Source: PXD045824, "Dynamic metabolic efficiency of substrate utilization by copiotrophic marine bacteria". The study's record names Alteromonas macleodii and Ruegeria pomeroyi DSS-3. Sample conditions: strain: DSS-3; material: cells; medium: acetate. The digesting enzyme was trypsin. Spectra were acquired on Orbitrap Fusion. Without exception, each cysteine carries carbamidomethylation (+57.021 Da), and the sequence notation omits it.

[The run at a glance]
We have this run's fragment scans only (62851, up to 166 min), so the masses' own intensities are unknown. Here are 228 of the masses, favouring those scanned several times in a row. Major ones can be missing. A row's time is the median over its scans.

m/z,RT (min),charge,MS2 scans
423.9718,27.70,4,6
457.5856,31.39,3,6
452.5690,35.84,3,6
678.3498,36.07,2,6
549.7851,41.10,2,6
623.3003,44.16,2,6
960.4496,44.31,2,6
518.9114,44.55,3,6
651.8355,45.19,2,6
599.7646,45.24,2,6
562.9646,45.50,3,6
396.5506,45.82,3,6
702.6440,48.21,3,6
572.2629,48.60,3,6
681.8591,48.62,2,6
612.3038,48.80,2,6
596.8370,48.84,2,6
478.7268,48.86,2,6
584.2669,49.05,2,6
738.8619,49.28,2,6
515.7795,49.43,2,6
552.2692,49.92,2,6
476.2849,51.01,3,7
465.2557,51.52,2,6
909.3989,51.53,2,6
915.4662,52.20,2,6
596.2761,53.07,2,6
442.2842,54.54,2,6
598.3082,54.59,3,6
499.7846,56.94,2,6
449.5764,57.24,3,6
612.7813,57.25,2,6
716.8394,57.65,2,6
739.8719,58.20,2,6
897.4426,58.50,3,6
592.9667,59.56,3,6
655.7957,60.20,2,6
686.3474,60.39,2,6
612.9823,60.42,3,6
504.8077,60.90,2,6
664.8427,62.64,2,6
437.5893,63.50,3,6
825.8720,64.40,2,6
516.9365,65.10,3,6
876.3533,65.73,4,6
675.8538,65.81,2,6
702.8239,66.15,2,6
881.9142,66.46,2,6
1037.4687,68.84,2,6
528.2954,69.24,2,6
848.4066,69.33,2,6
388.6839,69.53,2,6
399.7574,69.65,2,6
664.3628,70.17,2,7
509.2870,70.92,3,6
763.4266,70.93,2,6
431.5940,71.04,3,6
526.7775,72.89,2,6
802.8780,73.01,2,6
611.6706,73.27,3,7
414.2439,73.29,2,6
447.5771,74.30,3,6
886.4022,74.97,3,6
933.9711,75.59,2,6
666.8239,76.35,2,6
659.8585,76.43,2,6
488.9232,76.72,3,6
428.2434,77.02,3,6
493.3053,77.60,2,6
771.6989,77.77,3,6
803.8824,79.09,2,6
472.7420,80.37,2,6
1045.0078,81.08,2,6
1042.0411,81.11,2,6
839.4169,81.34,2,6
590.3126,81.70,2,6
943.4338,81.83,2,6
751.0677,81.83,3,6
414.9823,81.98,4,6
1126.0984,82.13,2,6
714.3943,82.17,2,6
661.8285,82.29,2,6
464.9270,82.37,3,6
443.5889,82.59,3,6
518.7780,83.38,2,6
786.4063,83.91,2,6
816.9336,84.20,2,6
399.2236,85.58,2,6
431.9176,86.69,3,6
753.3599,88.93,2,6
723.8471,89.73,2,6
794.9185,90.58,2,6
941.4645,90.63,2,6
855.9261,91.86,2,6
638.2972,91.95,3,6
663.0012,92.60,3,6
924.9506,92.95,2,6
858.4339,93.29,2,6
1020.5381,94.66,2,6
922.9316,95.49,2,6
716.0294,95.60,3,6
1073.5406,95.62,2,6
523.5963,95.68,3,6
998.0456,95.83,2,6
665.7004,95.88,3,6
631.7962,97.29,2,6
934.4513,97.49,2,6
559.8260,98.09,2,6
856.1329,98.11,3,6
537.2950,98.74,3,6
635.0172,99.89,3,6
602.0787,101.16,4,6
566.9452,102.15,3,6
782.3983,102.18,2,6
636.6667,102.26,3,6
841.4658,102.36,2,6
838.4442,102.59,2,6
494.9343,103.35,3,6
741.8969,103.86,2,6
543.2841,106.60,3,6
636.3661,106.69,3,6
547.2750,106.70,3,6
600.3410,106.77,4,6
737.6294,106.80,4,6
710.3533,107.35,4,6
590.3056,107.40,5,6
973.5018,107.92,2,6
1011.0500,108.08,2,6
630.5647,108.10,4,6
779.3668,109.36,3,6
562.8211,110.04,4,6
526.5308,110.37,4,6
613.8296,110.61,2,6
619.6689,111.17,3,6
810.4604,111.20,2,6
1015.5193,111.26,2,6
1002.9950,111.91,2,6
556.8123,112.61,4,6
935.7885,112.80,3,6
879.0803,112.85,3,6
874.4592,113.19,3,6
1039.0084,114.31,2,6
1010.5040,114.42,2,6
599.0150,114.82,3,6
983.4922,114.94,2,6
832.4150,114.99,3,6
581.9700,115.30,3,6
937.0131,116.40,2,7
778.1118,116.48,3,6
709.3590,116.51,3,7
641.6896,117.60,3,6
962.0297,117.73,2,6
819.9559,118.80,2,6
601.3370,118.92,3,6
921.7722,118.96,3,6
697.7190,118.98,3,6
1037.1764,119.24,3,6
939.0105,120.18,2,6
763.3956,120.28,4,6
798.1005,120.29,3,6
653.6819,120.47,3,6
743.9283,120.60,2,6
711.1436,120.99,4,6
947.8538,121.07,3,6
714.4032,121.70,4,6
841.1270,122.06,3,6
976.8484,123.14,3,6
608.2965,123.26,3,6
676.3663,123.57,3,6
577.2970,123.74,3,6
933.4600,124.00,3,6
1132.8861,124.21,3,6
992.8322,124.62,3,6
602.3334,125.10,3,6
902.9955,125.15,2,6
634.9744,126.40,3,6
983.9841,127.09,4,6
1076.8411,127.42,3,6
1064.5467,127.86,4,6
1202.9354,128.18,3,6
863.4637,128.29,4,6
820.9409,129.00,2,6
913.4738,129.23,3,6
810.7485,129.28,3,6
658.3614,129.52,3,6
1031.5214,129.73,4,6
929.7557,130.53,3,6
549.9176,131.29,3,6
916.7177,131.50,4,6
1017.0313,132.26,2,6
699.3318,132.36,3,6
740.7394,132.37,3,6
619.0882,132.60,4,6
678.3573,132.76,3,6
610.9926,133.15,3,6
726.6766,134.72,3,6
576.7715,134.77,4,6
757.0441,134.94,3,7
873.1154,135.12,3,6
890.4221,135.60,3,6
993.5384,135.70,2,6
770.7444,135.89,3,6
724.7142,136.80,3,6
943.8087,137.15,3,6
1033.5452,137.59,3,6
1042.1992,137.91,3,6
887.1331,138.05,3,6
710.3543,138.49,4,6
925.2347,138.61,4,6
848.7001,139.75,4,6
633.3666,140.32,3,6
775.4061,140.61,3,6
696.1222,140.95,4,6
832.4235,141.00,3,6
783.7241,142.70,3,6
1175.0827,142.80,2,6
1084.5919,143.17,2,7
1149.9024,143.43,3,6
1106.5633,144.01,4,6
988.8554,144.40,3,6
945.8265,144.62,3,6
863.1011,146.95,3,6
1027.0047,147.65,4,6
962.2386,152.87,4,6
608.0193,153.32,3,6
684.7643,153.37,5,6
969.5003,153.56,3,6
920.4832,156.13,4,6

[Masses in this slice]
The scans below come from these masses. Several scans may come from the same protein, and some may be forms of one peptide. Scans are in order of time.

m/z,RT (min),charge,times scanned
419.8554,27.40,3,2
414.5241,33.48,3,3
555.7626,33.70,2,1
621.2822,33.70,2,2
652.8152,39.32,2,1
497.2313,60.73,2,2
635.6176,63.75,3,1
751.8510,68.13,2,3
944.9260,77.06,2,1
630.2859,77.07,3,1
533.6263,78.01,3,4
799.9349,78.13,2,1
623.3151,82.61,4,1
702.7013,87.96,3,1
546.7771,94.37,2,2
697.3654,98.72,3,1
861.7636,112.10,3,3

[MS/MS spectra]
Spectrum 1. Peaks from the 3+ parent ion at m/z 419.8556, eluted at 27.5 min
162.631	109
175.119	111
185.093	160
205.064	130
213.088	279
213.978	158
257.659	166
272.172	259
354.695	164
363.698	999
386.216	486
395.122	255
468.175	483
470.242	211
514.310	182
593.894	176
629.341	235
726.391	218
Peak assignments: 363.698 (y(6)²⁺), 386.216 (y(3)), 468.175 (b(5)-CH4SO), 213.088 (int(DP)), 272.172 (y(2)), 629.341 (y(5)), 726.391 (y(6)), 514.310 (y(4)), 257.659 (y(4)²⁺), 354.695 (y(6)-H2O²⁺), 185.093 (int(DP-CO)), 205.064 (b(2)), 175.119 (y(1))
Peptide call: M(+15.99)GDPDPDKNPR (almost certain)
From: Probable transcriptional regulatory protein SPO1072 (SPO1072, Q5LUI2)

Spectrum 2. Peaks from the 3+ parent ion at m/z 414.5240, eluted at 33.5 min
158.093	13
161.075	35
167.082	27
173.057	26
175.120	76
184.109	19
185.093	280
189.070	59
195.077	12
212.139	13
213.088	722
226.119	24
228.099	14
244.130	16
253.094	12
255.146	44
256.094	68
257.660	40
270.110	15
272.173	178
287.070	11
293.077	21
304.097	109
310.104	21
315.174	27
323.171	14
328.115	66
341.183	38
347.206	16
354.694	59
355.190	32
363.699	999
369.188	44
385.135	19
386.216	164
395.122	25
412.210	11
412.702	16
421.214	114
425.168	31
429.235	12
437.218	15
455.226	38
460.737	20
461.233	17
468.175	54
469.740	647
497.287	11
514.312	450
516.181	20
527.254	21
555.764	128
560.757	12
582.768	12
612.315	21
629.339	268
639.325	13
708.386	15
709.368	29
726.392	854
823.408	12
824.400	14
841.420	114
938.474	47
Relative to scan 1, this peptide measures about 15.99 Da lighter. Shared peaks include scan 1's y(1), y(2), y(3), y(4), y(4)²⁺, y(5), y(6) and y(6)²⁺. Shifted by that mass: scan 1's b(2) to 189.070.
Peak assignments: 363.699 (y(6)²⁺), 726.392 (y(6)), 213.088 (int(DP)), 469.740 (y(8)²⁺), 514.312 (y(4)), 185.093 (int(DP-CO)), 629.339 (y(5)), 272.173 (y(2)), 386.216 (y(3)), 555.764 (y(10)²⁺), 421.214 (y(7)²⁺), 841.420 (y(7)), 304.097 (b(3)), 175.120 (y(1)), 328.115 (int(DPD)), 354.694 (y(6)-H2O²⁺), 189.070 (b(2)), 938.474 (y(8)), 369.188 (y(3)-NH3), 255.146 (y(2)-NH3), 257.660 (y(4)²⁺), 341.183 (int(PDK)), 455.226 (int(PDKN)), 161.075 (a(2)), 355.190 (y(6)-NH3²⁺), 425.168 (int(DPDP)), 709.368 (y(6)-NH3), 315.174 (y(5)²⁺), 173.057 (int(GD)), 612.315 (y(5)-NH3), 527.254 (y(9)²⁺), 460.737 (y(8)-H2O²⁺), 516.181 (b(5)), 385.135 (int(GDPD)), 412.702 (y(7)-NH3²⁺), 244.130 (int(DK)), 708.386 (y(6)-H2O), 270.110 (int(GDP)), 824.400 (y(7)-NH3), 158.093 (y(1)-NH3), 823.408 (y(7)-H2O), 497.287 (y(4)-NH3), 412.210 (y(7)-H2O²⁺)
Peptide call: MGDPDPDKNPR (almost certain)
From: Probable transcriptional regulatory protein SPO1072 (SPO1072, Q5LUI2)

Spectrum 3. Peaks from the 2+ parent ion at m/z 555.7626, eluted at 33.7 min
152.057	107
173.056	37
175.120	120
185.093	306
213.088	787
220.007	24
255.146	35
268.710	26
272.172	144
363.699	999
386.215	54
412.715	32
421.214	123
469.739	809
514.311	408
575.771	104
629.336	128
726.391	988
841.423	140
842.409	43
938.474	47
Relative to scan 2, the neutral mass is about 131.04 Da lighter. The peaks in common include scan 2's y(4), y(5), y(6), y(6)²⁺, y(7), y(7)²⁺, y(8) and y(8)²⁺. Shifted by that mass: scan 2's b(3) to 173.056 (b(2) here).
Peak assignments: 363.699 (y(6)²⁺), 726.391 (y(6)), 469.739 (y(8)²⁺), 213.088 (int(DP)), 514.311 (y(4)), 185.093 (int(DP-CO)), 272.172 (y(2)), 841.423 (y(7)), 629.336 (y(5)), 421.214 (y(7)²⁺), 175.120 (y(1)), 386.215 (y(3)), 938.474 (y(8)), 173.056 (b(2)), 255.146 (y(2)-NH3)
Peptide call: GDPDPDKNPR (almost certain)
From: Probable transcriptional regulatory protein SPO1072 (SPO1072, Q5LUI2)

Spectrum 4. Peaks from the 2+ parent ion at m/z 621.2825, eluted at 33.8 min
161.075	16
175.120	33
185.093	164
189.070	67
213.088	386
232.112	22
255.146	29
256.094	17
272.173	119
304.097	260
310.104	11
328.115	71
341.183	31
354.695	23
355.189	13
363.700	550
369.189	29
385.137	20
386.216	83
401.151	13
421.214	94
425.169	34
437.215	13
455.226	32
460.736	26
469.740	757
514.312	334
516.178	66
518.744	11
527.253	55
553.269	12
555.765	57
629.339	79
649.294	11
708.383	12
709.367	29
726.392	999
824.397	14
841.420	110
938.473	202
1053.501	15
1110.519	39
The same neutral mass as scan 2, at another charge and at about the same time. Recurring here: scan 2's y(6), y(6)²⁺, y(7), y(7)²⁺, y(8), y(8)²⁺, y(9)²⁺ and y(10)²⁺.
Peak assignments: 726.392 (y(6)), 469.740 (y(8)²⁺), 363.700 (y(6)²⁺), 213.088 (int(DP)), 514.312 (y(4)), 304.097 (b(3)), 938.473 (y(8)), 185.093 (int(DP-CO)), 272.173 (y(2)), 841.420 (y(7)), 421.214 (y(7)²⁺), 386.216 (y(3)), 629.339 (y(5)), 328.115 (int(DPD)), 189.070 (b(2)), 516.178 (b(5)), 555.765 (y(10)²⁺), 527.253 (y(9)²⁺), 1110.519 (y(10)), 425.169 (int(DPDP)), 175.120 (y(1)), 455.226 (int(PDKN)), 341.183 (int(PDK)), 709.367 (y(6)-NH3), 255.146 (y(2)-NH3), 369.189 (y(3)-NH3), 460.736 (y(8)-H2O²⁺), 354.695 (y(6)-H2O²⁺), 385.137 (int(GDPD)), 161.075 (a(2)), 1053.501 (y(9)), 824.397 (y(7)-NH3), 355.189 (y(6)-NH3²⁺), 401.151 (b(4)), 708.383 (y(6)-H2O), 518.744 (y(9)-NH3²⁺)
Peptide call: MGDPDPDKNPR (almost certain)
From: Probable transcriptional regulatory protein SPO1072 (SPO1072, Q5LUI2)

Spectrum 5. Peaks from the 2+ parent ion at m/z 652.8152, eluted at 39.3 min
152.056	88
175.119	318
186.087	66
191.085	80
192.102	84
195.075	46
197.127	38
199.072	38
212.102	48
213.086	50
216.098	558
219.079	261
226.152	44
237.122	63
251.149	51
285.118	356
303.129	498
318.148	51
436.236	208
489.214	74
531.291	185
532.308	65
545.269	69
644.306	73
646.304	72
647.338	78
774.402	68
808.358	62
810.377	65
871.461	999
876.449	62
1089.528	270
Peak assignments: 871.461 (y(7)), 216.098 (b(2)), 303.129 (b(3)), 285.118 (b(3)-H2O), 175.119 (y(1)), 1089.528 (y(9)), 219.079 (int(SM)), 436.236 (y(7)²⁺), 531.291 (y(4)), 191.085 (int(SM-CO)), 644.306 (p-NH3²⁺), 646.304 (y(5)), 545.269 (y(9)²⁺), 774.402 (y(6)), 226.152 (int(PK)), 199.072 (b(2)-NH3)
Peptide call: SQSMPKDNIER (almost certain)
From: Probable transcriptional regulatory protein SPO1072 (SPO1072, Q5LUI2)

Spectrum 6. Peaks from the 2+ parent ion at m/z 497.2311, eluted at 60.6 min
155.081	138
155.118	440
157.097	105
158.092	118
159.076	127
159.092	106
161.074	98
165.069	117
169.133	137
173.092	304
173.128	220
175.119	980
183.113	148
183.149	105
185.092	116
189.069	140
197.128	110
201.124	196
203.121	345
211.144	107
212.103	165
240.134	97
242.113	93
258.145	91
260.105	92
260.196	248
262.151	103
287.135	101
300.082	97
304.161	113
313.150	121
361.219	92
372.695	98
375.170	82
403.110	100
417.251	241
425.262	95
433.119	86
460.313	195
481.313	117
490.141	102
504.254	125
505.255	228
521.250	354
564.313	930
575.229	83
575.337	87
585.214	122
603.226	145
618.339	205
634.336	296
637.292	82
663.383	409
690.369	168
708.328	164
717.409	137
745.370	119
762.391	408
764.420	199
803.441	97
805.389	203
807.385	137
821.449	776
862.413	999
Peak assignments: 862.413 (y(8)), 260.196 (y(2)), 805.389 (y(7)), 460.313 (y(4)), 690.369 (y(6)), 189.069 (b(2)), 161.074 (a(2)), 575.337 (y(5))
Peptide call: MGDDDSLLK (almost certain)
From: 5-oxoprolinase subunit A (pxpA, Q5LMA4)

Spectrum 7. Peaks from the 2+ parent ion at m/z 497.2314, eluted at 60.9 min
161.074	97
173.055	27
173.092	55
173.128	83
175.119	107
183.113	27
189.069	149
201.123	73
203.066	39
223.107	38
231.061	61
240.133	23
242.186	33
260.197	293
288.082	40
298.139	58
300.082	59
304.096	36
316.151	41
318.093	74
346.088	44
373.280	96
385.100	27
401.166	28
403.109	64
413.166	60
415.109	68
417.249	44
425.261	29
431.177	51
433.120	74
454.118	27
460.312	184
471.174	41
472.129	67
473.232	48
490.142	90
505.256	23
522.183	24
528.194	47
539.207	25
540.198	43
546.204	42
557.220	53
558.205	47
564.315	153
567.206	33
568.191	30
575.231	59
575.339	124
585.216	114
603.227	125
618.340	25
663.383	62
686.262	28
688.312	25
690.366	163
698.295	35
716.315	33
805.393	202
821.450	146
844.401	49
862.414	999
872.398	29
Same precursor as scan 6 and at about the same time. Recurring here: that scan's b(2), y(2), y(4), y(5), y(6), y(7) and y(8).
Peak assignments: 862.414 (y(8)), 260.197 (y(2)), 805.393 (y(7)), 460.312 (y(4)), 690.366 (y(6)), 189.069 (b(2)), 575.339 (y(5)), 161.074 (a(2)), 373.280 (y(3)), 173.128 (int(SL-CO)), 318.093 (int(DDS)), 433.120 (int(DDDS)), 201.123 (int(SL)), 403.109 (int(GDDD)), 231.061 (int(DD)), 300.082 (int(DDS-H2O)), 298.139 (int(DSL-H2O)), 431.177 (int(DDSL)), 844.401 (y(8)-H2O), 346.088 (int(DDD)), 316.151 (int(DSL)), 288.082 (int(GDD)), 203.066 (int(DS)), 304.096 (b(3)), 242.186 (y(2)-H2O), 183.113 (int(SL-H2O)), 173.055 (int(GD))
Peptide call: MGDDDSLLK (almost certain)
From: 5-oxoprolinase subunit A (pxpA, Q5LMA4)

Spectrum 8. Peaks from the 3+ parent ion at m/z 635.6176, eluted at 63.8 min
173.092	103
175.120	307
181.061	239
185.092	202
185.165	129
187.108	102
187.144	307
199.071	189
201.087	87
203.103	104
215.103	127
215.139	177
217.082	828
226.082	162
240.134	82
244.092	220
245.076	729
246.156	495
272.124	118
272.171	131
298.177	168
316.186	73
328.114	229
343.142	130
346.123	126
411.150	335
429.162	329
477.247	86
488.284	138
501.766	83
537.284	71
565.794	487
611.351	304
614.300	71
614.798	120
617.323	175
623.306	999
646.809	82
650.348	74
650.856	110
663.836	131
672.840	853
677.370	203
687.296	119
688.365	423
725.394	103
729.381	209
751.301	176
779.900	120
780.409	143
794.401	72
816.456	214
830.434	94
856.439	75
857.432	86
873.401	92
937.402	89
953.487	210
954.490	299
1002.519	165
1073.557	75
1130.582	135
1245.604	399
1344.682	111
Peak assignments: 246.156 (y(2)), 175.120 (y(1)), 677.370 (b(7)), 751.301 (y(6)), 873.401 (y(8)-CH4SO), 937.402 (y(8))
Peptide call: LHGALANMCSVDQDM(+15.99)AR (highly likely)
From: 5-oxoprolinase subunit A (pxpA, Q5LMA4)
Likely also present: DETTIVDGAGEKAEIEAR/3 at m/z 635.31, with 245.076 (b(2)), 346.123 (b(3)), 488.284 (y(4)), 617.323 (y(5)), 688.365 (y(6)), 816.456 (y(7)), 1002.519 (y(9)), 1073.557 (y(10)), 1130.582 (y(11)), 1245.604 (y(12))

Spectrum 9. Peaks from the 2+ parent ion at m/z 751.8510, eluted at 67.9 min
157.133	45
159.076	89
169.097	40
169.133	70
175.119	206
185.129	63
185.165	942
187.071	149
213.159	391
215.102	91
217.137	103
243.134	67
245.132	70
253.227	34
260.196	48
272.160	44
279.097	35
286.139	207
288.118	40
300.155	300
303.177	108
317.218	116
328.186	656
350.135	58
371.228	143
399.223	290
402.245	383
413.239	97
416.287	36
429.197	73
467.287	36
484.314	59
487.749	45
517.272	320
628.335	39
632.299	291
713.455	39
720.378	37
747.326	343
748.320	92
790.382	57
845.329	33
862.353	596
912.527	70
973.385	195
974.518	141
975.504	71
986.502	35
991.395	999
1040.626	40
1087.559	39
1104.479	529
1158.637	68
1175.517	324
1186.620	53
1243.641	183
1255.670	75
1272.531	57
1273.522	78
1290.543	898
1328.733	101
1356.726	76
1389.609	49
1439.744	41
Peak assignments: 991.395 (y(8)), 185.165 (a(2)), 1290.543 (y(11)), 328.186 (b(3)), 862.353 (y(7)), 1104.479 (y(9)), 213.159 (b(2)), 402.245 (y(3)), 747.326 (y(6)), 1175.517 (y(10)), 517.272 (y(4)), 300.155 (int(DAL)), 632.299 (y(5)), 399.223 (b(4)), 286.139 (int(VDA)), 175.119 (y(1)), 973.385 (y(8)-H2O), 187.071 (int(DA)), 371.228 (a(4)), 303.177 (y(2)), 215.102 (int(VD)), 159.076 (int(DA-CO)), 1273.522 (y(11)-NH3), 429.197 (int(DALE)), 243.134 (int(LE)), 185.129 (int(AL)), 1272.531 (y(11)-H2O), 1389.609 (y(12)), 157.133 (int(AL-CO)), 845.329 (y(7)-NH3)
Peptide call: LVDALEDDDDVQR (almost certain)
From: Probable transcriptional regulatory protein SPO1072 (SPO1072, Q5LUI2)

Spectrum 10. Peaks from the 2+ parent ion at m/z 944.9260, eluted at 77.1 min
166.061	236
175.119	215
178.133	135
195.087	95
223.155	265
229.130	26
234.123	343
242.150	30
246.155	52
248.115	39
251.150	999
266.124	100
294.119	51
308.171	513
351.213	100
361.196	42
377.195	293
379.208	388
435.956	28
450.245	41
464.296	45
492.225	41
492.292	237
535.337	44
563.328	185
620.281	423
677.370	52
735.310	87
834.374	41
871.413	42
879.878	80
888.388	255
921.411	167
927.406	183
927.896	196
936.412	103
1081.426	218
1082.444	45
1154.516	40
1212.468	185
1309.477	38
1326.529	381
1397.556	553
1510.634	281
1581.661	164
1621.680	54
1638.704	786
Compared with scan 8, this peptide measures about 15.99 Da lighter. Shared peaks include that scan's b(7), y(1) and y(2). Moved by the same mass: that scan's y(6) to 735.310, y(8) to 921.411.
Peak assignments: 251.150 (b(2)), 1638.704 (y(15)), 1397.556 (y(12)), 308.171 (b(3)), 620.281 (y(5)), 379.208 (b(4)), 1326.529 (y(11)), 377.195 (y(3)), 1510.634 (y(13)), 223.155 (a(2)), 888.388 (y(16)²⁺), 492.292 (b(5)), 175.119 (y(1)), 1212.468 (y(10)), 563.328 (b(6)), 921.411 (y(8)), 936.412 (p-NH3²⁺), 266.124 (int(HGA)), 351.213 (a(4)), 195.087 (int(HG)), 735.310 (y(6)), 879.878 (y(16)-NH3²⁺), 1621.680 (y(15)-NH3), 246.155 (y(2)), 677.370 (b(7)), 464.296 (a(5)), 535.337 (a(6)), 361.196 (b(4)-H2O), 834.374 (y(7)), 492.225 (y(4)), 242.150 (int(GAL)), 229.130 (y(2)-NH3)
Peptide call: LHGALANMCSVDQDMAR (almost certain)
From: 5-oxoprolinase subunit A (pxpA, Q5LMA4)

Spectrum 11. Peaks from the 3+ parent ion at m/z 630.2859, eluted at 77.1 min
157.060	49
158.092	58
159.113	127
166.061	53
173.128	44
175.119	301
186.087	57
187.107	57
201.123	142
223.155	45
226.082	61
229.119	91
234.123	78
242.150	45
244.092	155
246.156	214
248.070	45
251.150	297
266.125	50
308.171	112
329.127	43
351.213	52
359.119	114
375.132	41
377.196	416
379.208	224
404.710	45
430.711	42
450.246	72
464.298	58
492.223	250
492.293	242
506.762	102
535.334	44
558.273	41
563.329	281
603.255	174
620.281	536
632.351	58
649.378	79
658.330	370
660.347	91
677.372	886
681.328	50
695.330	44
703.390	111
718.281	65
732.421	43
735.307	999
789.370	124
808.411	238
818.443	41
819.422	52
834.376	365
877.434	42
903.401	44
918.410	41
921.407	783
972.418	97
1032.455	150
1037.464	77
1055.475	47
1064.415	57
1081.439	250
The same neutral mass as scan 10, at another charge and at about the same time. The peaks in common include scan 10's y(1), y(2), y(3), y(4), y(5), y(6), y(7) and y(8).
Peak assignments: 735.307 (y(6)), 677.372 (b(7)), 921.407 (y(8)), 620.281 (y(5)), 377.196 (y(3)), 834.376 (y(7)), 175.119 (y(1)), 251.150 (b(2)), 563.329 (b(6)), 1081.439 (y(9)), 492.223 (y(4)), 492.293 (b(5)), 808.411 (b(8)), 379.208 (b(4)), 246.156 (y(2)), 603.255 (y(5)-NH3), 244.092 (int(DQ)), 159.113 (int(SV-CO)), 359.119 (int(DQD)), 308.171 (b(3)), 660.347 (b(7)-NH3), 649.378 (a(7)), 1037.464 (b(10)-H2O), 718.281 (y(6)-NH3), 158.092 (y(1)-NH3), 464.298 (a(5)), 186.087 (int(AN)), 187.107 (int(SV)), 1064.415 (y(9)-NH3), 351.213 (a(4)), 266.125 (int(HGA)), 1055.475 (b(10)), 404.710 (b(8)²⁺), 223.155 (a(2)), 242.150 (int(GAL)), 248.070 (int(CS)), 903.401 (y(8)-H2O), 535.334 (a(6)), 375.132 (int(QDM))
Peptide call: LHGALANMCSVDQDMAR (almost certain)
From: 5-oxoprolinase subunit A (pxpA, Q5LMA4)
Likely also present: VENEMPWEAR/2 at m/z 630.79, with 229.119 (b(2)), 658.330 (y(5)), 789.370 (y(6)), 918.410 (y(7)), 1032.455 (y(8))

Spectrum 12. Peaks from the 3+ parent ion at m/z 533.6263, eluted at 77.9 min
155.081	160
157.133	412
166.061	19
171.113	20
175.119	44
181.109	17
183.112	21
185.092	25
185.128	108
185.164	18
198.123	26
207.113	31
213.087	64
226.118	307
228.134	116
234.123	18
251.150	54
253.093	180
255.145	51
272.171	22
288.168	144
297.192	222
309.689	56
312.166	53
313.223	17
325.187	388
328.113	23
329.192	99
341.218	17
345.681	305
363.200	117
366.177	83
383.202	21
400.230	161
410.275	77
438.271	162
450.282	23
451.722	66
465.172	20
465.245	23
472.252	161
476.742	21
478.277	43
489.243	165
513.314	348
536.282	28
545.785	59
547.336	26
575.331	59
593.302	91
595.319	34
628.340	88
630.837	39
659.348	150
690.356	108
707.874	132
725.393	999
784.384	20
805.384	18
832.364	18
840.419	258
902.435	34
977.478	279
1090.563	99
Peak assignments: 725.393 (y(7)), 157.133 (a(2)), 325.187 (int(PGAV)), 513.314 (y(5)), 226.118 (int(PGA)), 977.478 (y(9)), 840.419 (y(8)), 253.093 (int(HD)), 489.243 (y(9)²⁺), 438.271 (int(PGAVI)), 400.230 (y(4)), 472.252 (y(14)³⁺), 155.081 (int(PG)), 659.348 (y(13)²⁺), 707.874 (y(14)²⁺), 363.200 (y(7)²⁺), 228.134 (int(GAV)), 185.128 (b(2)), 329.192 (y(3)), 1090.563 (y(10)), 628.340 (y(6)), 366.177 (int(IHD)), 213.087 (int(DP)), 545.785 (y(10)²⁺), 575.331 (int(PGAVIH)), 251.150 (int(IH)), 312.166 (y(3)-NH3), 255.145 (y(2)-NH3), 175.119 (y(1)), 630.837 (y(12)²⁺), 595.319 (y(11)²⁺), 185.092 (int(DP-CO)), 465.245 (int(VIHD)), 328.113 (int(DPD)), 272.171 (y(2)), 383.202 (y(4)-NH3), 171.113 (int(AV)), 465.172 (int(HDPD)), 341.218 (int(GAVI))
Peptide call: ALPGAVIHDPDLAGPR (almost certain)
From: 5-oxoprolinase subunit A (pxpA, Q5LMA4)

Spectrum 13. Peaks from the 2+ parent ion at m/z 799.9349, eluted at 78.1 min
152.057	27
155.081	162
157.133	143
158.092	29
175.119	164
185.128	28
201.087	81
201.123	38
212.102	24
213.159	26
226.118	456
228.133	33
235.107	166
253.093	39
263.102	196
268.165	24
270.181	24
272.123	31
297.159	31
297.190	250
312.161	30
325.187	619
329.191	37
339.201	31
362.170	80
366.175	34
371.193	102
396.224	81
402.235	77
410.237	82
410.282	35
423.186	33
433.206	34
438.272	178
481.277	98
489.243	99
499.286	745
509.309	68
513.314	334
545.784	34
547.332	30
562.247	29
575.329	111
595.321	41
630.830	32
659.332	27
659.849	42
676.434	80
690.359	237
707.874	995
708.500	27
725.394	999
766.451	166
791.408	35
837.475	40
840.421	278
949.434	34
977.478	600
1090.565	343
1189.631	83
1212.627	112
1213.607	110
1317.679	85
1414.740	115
The same neutral mass as scan 12, at another charge and at about the same time. Recurring here: scan 12's y(7), y(8), y(9), y(9)²⁺, y(10), y(10)²⁺, y(11)²⁺ and y(14)²⁺.
Peak assignments: 725.394 (y(7)), 707.874 (y(14)²⁺), 325.187 (int(PGAV)), 977.478 (y(9)), 226.118 (int(PGA)), 1090.565 (y(10)), 513.314 (y(5)), 840.421 (y(8)), 438.272 (int(PGAVI)), 175.119 (y(1)), 155.081 (int(PG)), 157.133 (a(2)), 1414.740 (y(14)), 575.329 (int(PGAVIH)), 489.243 (y(9)²⁺), 1317.679 (y(13)), 1189.631 (y(11)), 410.237 (b(5)), 509.309 (b(6)), 595.321 (y(11)²⁺), 253.093 (int(HD)), 329.191 (y(3)), 366.175 (int(IHD)), 545.784 (y(10)²⁺), 228.133 (int(GAV)), 339.201 (b(4)), 158.092 (y(1)-NH3), 185.128 (b(2)), 213.159 (int(VI)), 268.165 (int(LPG))
Peptide call: ALPGAVIHDPDLAGPR (almost certain)
From: 5-oxoprolinase subunit A (pxpA, Q5LMA4)

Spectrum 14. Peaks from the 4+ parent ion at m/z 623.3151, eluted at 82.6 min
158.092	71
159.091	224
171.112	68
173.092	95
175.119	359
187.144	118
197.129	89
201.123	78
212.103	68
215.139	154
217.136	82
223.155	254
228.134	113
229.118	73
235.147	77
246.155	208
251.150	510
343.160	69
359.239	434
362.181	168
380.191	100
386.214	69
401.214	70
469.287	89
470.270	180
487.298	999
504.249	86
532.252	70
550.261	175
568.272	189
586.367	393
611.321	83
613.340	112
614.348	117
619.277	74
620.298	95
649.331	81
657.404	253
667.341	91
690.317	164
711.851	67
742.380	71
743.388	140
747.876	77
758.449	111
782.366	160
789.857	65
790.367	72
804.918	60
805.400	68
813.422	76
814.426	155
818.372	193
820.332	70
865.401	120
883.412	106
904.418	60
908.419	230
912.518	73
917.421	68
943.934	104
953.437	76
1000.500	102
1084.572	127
Peak assignments: 487.298 (y(4)), 251.150 (b(2)), 359.239 (y(3)), 586.367 (y(5)), 175.119 (y(1)), 223.155 (a(2)), 657.404 (y(6)), 908.419 (b(17)-H2O²⁺), 246.155 (y(2)), 818.372 (b(15)²⁺), 568.272 (b(5)), 470.270 (y(4)-NH3), 550.261 (b(5)-H2O), 362.181 (b(3)-H2O), 782.366 (b(7)), 215.139 (int(TI)), 1084.572 (y(11)), 865.401 (b(8)-H2O), 187.144 (int(TI-CO)), 228.134 (int(VQ)), 758.449 (y(7)), 883.412 (b(8)), 943.934 (b(18)-H2O²⁺), 380.191 (b(3)), 173.092 (int(TA)), 667.341 (b(6)), 197.129 (int(TI-H2O)), 469.287 (y(4)-H2O), 611.321 (y(12)²⁺), 649.331 (b(6)-H2O), 747.876 (y(14)²⁺), 912.518 (y(9)), 158.092 (y(1)-NH3), 171.112 (int(AV)), 917.421 (b(17)²⁺), 789.857 (b(14)²⁺)
Peptide call: HLETSVDTICLHGDGPTAVQIAR (almost certain)
From: 5-oxoprolinase subunit A (pxpA, Q5LMA4)

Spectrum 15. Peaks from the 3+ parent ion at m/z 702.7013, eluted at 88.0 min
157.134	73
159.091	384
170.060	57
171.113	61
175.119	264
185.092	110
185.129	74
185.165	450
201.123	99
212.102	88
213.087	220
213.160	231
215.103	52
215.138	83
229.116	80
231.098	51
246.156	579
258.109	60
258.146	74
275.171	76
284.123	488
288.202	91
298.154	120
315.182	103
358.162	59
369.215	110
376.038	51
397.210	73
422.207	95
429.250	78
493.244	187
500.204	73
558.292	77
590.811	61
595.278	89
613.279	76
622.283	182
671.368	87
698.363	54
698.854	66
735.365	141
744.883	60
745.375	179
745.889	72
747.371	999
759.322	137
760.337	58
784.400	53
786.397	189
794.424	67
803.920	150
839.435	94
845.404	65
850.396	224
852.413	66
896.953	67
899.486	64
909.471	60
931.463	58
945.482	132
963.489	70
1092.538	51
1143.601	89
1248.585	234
Peak assignments: 185.165 (a(2)), 159.091 (Imm-W), 213.160 (b(2)), 850.396 (y(7)), 786.397 (y(7)-CH4SO), 493.244 (y(4)), 622.283 (y(5)), 735.365 (y(6)), 422.207 (y(3)), 1143.601 (b(10)), 671.368 (y(6)-CH4SO), 275.171 (y(2)), 258.146 (y(2)-NH3), 963.489 (y(8)), 899.486 (y(8)-CH4SO), 358.162 (int(ELD))
Peptide call: LVWKPSTTTELDLEAM(+15.99)QK (highly likely)
From: Probable transcriptional regulatory protein SPO1072 (SPO1072, Q5LUI2)

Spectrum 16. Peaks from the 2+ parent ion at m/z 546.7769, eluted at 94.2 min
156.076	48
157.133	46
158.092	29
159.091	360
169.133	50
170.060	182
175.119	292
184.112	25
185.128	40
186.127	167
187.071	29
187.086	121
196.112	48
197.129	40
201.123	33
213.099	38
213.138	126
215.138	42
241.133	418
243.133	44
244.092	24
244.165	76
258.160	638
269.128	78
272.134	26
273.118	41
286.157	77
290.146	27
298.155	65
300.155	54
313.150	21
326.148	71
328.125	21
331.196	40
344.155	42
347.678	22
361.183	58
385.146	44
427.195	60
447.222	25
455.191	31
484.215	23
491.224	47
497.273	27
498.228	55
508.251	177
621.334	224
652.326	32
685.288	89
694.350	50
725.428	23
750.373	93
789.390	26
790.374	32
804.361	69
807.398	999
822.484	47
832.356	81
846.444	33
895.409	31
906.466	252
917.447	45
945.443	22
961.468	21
Peak assignments: 807.398 (y(7)), 258.160 (a(2)), 159.091 (Imm-W), 175.119 (y(1)), 906.466 (y(8)), 621.334 (y(5)), 508.251 (y(4)), 750.373 (y(6)), 286.157 (b(2)), 361.183 (y(3)), 300.155 (int(GEI)), 491.224 (y(4)-NH3), 243.133 (int(EI)), 215.138 (int(EI-CO)), 344.155 (y(3)-NH3), 273.118 (y(2)-NH3), 790.374 (y(7)-NH3), 158.092 (y(1)-NH3), 187.071 (int(GE)), 290.146 (y(2)), 789.390 (y(7)-H2O), 272.134 (y(2)-H2O), 447.222 (int(GEIF))
Peptide call: WVGEIFADR (almost certain)
From: 5-oxoprolinase subunit A (pxpA, Q5LMA4)

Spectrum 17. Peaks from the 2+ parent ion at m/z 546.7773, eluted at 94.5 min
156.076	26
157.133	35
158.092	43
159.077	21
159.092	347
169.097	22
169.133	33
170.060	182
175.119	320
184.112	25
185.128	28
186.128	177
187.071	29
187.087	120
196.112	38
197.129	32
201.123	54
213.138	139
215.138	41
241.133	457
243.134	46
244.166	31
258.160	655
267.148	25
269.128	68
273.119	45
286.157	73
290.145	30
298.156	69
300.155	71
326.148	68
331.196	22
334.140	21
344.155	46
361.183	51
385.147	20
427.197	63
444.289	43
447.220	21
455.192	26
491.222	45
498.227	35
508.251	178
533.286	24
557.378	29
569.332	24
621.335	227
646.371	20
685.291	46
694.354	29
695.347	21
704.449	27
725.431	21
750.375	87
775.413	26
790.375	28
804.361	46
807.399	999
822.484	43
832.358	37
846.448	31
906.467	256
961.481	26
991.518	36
Same precursor as scan 16 and at about the same time. The peaks in common include that scan's y(1), y(2), y(3), y(4), y(5), y(6), y(7) and y(8).
Peak assignments: 807.399 (y(7)), 258.160 (a(2)), 159.092 (Imm-W), 175.119 (y(1)), 906.467 (y(8)), 621.335 (y(5)), 508.251 (y(4)), 750.375 (y(6)), 286.157 (b(2)), 300.155 (int(GEI)), 361.183 (y(3)), 243.134 (int(EI)), 344.155 (y(3)-NH3), 273.119 (y(2)-NH3), 491.222 (y(4)-NH3), 158.092 (y(1)-NH3), 215.138 (int(EI-CO)), 290.145 (y(2)), 187.071 (int(GE)), 790.375 (y(7)-NH3), 159.077 (int(GE-CO)), 447.220 (int(GEIF)), 334.140 (int(FAD))
Peptide call: WVGEIFADR (almost certain)
From: 5-oxoprolinase subunit A (pxpA, Q5LMA4)
Likely also present: VGDDFIVGLR/2 at m/z 545.80, with 444.289 (y(4)), 557.378 (y(5)), 704.449 (y(6)), 991.518 (y(9))

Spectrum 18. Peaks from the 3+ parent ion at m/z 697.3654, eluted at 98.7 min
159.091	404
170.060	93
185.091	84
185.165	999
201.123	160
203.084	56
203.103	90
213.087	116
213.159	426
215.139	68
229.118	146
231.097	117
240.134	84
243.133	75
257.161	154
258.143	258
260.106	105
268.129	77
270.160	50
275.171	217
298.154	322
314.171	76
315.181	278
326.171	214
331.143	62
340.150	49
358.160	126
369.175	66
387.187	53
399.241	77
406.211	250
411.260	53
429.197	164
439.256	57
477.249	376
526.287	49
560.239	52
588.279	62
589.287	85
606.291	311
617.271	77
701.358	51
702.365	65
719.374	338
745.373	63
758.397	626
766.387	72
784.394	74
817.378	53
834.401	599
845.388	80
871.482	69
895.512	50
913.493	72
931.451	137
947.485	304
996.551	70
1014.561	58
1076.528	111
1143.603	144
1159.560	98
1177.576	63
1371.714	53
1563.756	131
Against scan 15, the neutral mass is about 16.01 Da lighter. The peaks in common include that scan's b(2), b(10) and y(2). Moved by the same mass: that scan's y(6) to 719.374, y(7) to 834.401, y(8) to 947.485.
Peak assignments: 185.165 (a(2)), 834.401 (y(7)), 213.159 (b(2)), 159.091 (Imm-W), 477.249 (y(4)), 719.374 (y(6)), 606.291 (y(5)), 947.485 (y(8)), 315.181 (int(WK)), 258.143 (y(2)-NH3), 406.211 (y(3)), 275.171 (y(2)), 429.197 (int(DLEA)), 201.123 (int(LD-CO)), 257.161 (y(2)-H2O), 229.118 (int(LD)), 1143.603 (b(10)), 1563.756 (y(14)), 358.160 (int(ELD)), 231.097 (int(TE)), 213.087 (int(TE-H2O)), 1076.528 (y(9)), 260.106 (int(MQ)), 1159.560 (y(10)-H2O), 203.103 (int(TT)), 589.287 (y(10)²⁺), 185.091 (int(PS)), 399.241 (b(3)), 314.171 (int(LEA)), 243.133 (int(EL)), 996.551 (b(9)-H2O), 215.139 (int(EL-CO)), 1177.576 (y(10)), 588.279 (y(5)-H2O), 331.143 (int(AMQ)), 1014.561 (b(9)), 203.084 (int(AM)), 817.378 (y(7)-NH3), 387.187 (int(PSTT)), 1371.714 (b(12)), 701.358 (y(6)-H2O), 340.150 (int(ELD-H2O))
Peptide call: LVWKPSTTTELDLEAMQK (almost certain)
From: Probable transcriptional regulatory protein SPO1072 (SPO1072, Q5LUI2)

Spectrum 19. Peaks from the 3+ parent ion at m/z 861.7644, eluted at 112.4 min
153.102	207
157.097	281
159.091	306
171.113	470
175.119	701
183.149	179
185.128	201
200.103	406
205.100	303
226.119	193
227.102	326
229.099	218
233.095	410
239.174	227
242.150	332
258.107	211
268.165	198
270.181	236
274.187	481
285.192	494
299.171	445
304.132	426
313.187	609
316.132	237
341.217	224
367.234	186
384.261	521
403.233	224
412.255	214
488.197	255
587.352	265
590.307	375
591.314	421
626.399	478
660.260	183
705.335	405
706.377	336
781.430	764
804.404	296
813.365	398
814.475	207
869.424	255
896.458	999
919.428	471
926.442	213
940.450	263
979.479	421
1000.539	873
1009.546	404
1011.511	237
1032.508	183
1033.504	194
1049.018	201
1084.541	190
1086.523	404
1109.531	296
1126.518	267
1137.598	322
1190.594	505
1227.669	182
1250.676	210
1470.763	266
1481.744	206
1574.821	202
Peak assignments: 781.430 (y(7)), 175.119 (y(1)), 313.187 (int(AAGL)), 384.261 (a(5)), 274.187 (y(2)), 171.113 (b(2)), 299.171 (b(4)), 200.103 (int(AAG)), 1086.523 (b(11)-NH3), 242.150 (b(3)), 804.404 (y(14)²⁺), 587.352 (y(5)), 316.132 (int(PMS)), 403.233 (y(3)), 412.255 (b(5)), 153.102 (b(2)-H2O), 268.165 (int(GLP))
Peptide call: VAAGLPMSFTQDDLQINGHAIEVR at M+1 (highly likely)
From: Biotin carboxylase (accC, Q5LUP3)

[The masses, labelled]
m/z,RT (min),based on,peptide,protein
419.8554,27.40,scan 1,M(+15.99)GDPDPDKNPR,SPO1072
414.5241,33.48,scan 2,MGDPDPDKNPR,SPO1072
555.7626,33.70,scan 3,GDPDPDKNPR,SPO1072
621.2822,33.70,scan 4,MGDPDPDKNPR,SPO1072
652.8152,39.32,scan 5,SQSMPKDNIER,SPO1072
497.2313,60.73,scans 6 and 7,MGDDDSLLK,pxpA
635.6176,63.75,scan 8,LHGALANMCSVDQDM(+15.99)AR,pxpA
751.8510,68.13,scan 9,LVDALEDDDDVQR,SPO1072
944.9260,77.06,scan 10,LHGALANMCSVDQDMAR,pxpA
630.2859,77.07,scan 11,LHGALANMCSVDQDMAR,pxpA
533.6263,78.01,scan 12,ALPGAVIHDPDLAGPR,pxpA
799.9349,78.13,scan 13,ALPGAVIHDPDLAGPR,pxpA
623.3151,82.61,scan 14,HLETSVDTICLHGDGPTAVQIAR,pxpA
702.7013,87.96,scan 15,LVWKPSTTTELDLEAM(+15.99)QK,SPO1072
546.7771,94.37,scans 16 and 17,WVGEIFADR,pxpA
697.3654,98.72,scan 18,LVWKPSTTTELDLEAMQK,SPO1072
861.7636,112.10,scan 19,VAAGLPMSFTQDDLQINGHAIEVR at M+1,accC

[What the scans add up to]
- Scans 1, 2, 3, 4, 5, 9, 15 and 18: 5 peptides of Probable transcriptional regulatory protein SPO1072 (SPO1072, Q5LUI2). These scans cover residues 38-48, 58-68, 198-215 and 219-231 of its 246 residues.
- Scans 6, 7, 8, 10, 11, 12, 13, 14, 16 and 17: 5 peptides of 5-oxoprolinase subunit A (pxpA, Q5LMA4). These scans cover residues 19-27, 111-127, 161-169, 181-196 and 213-235 of its 253 residues.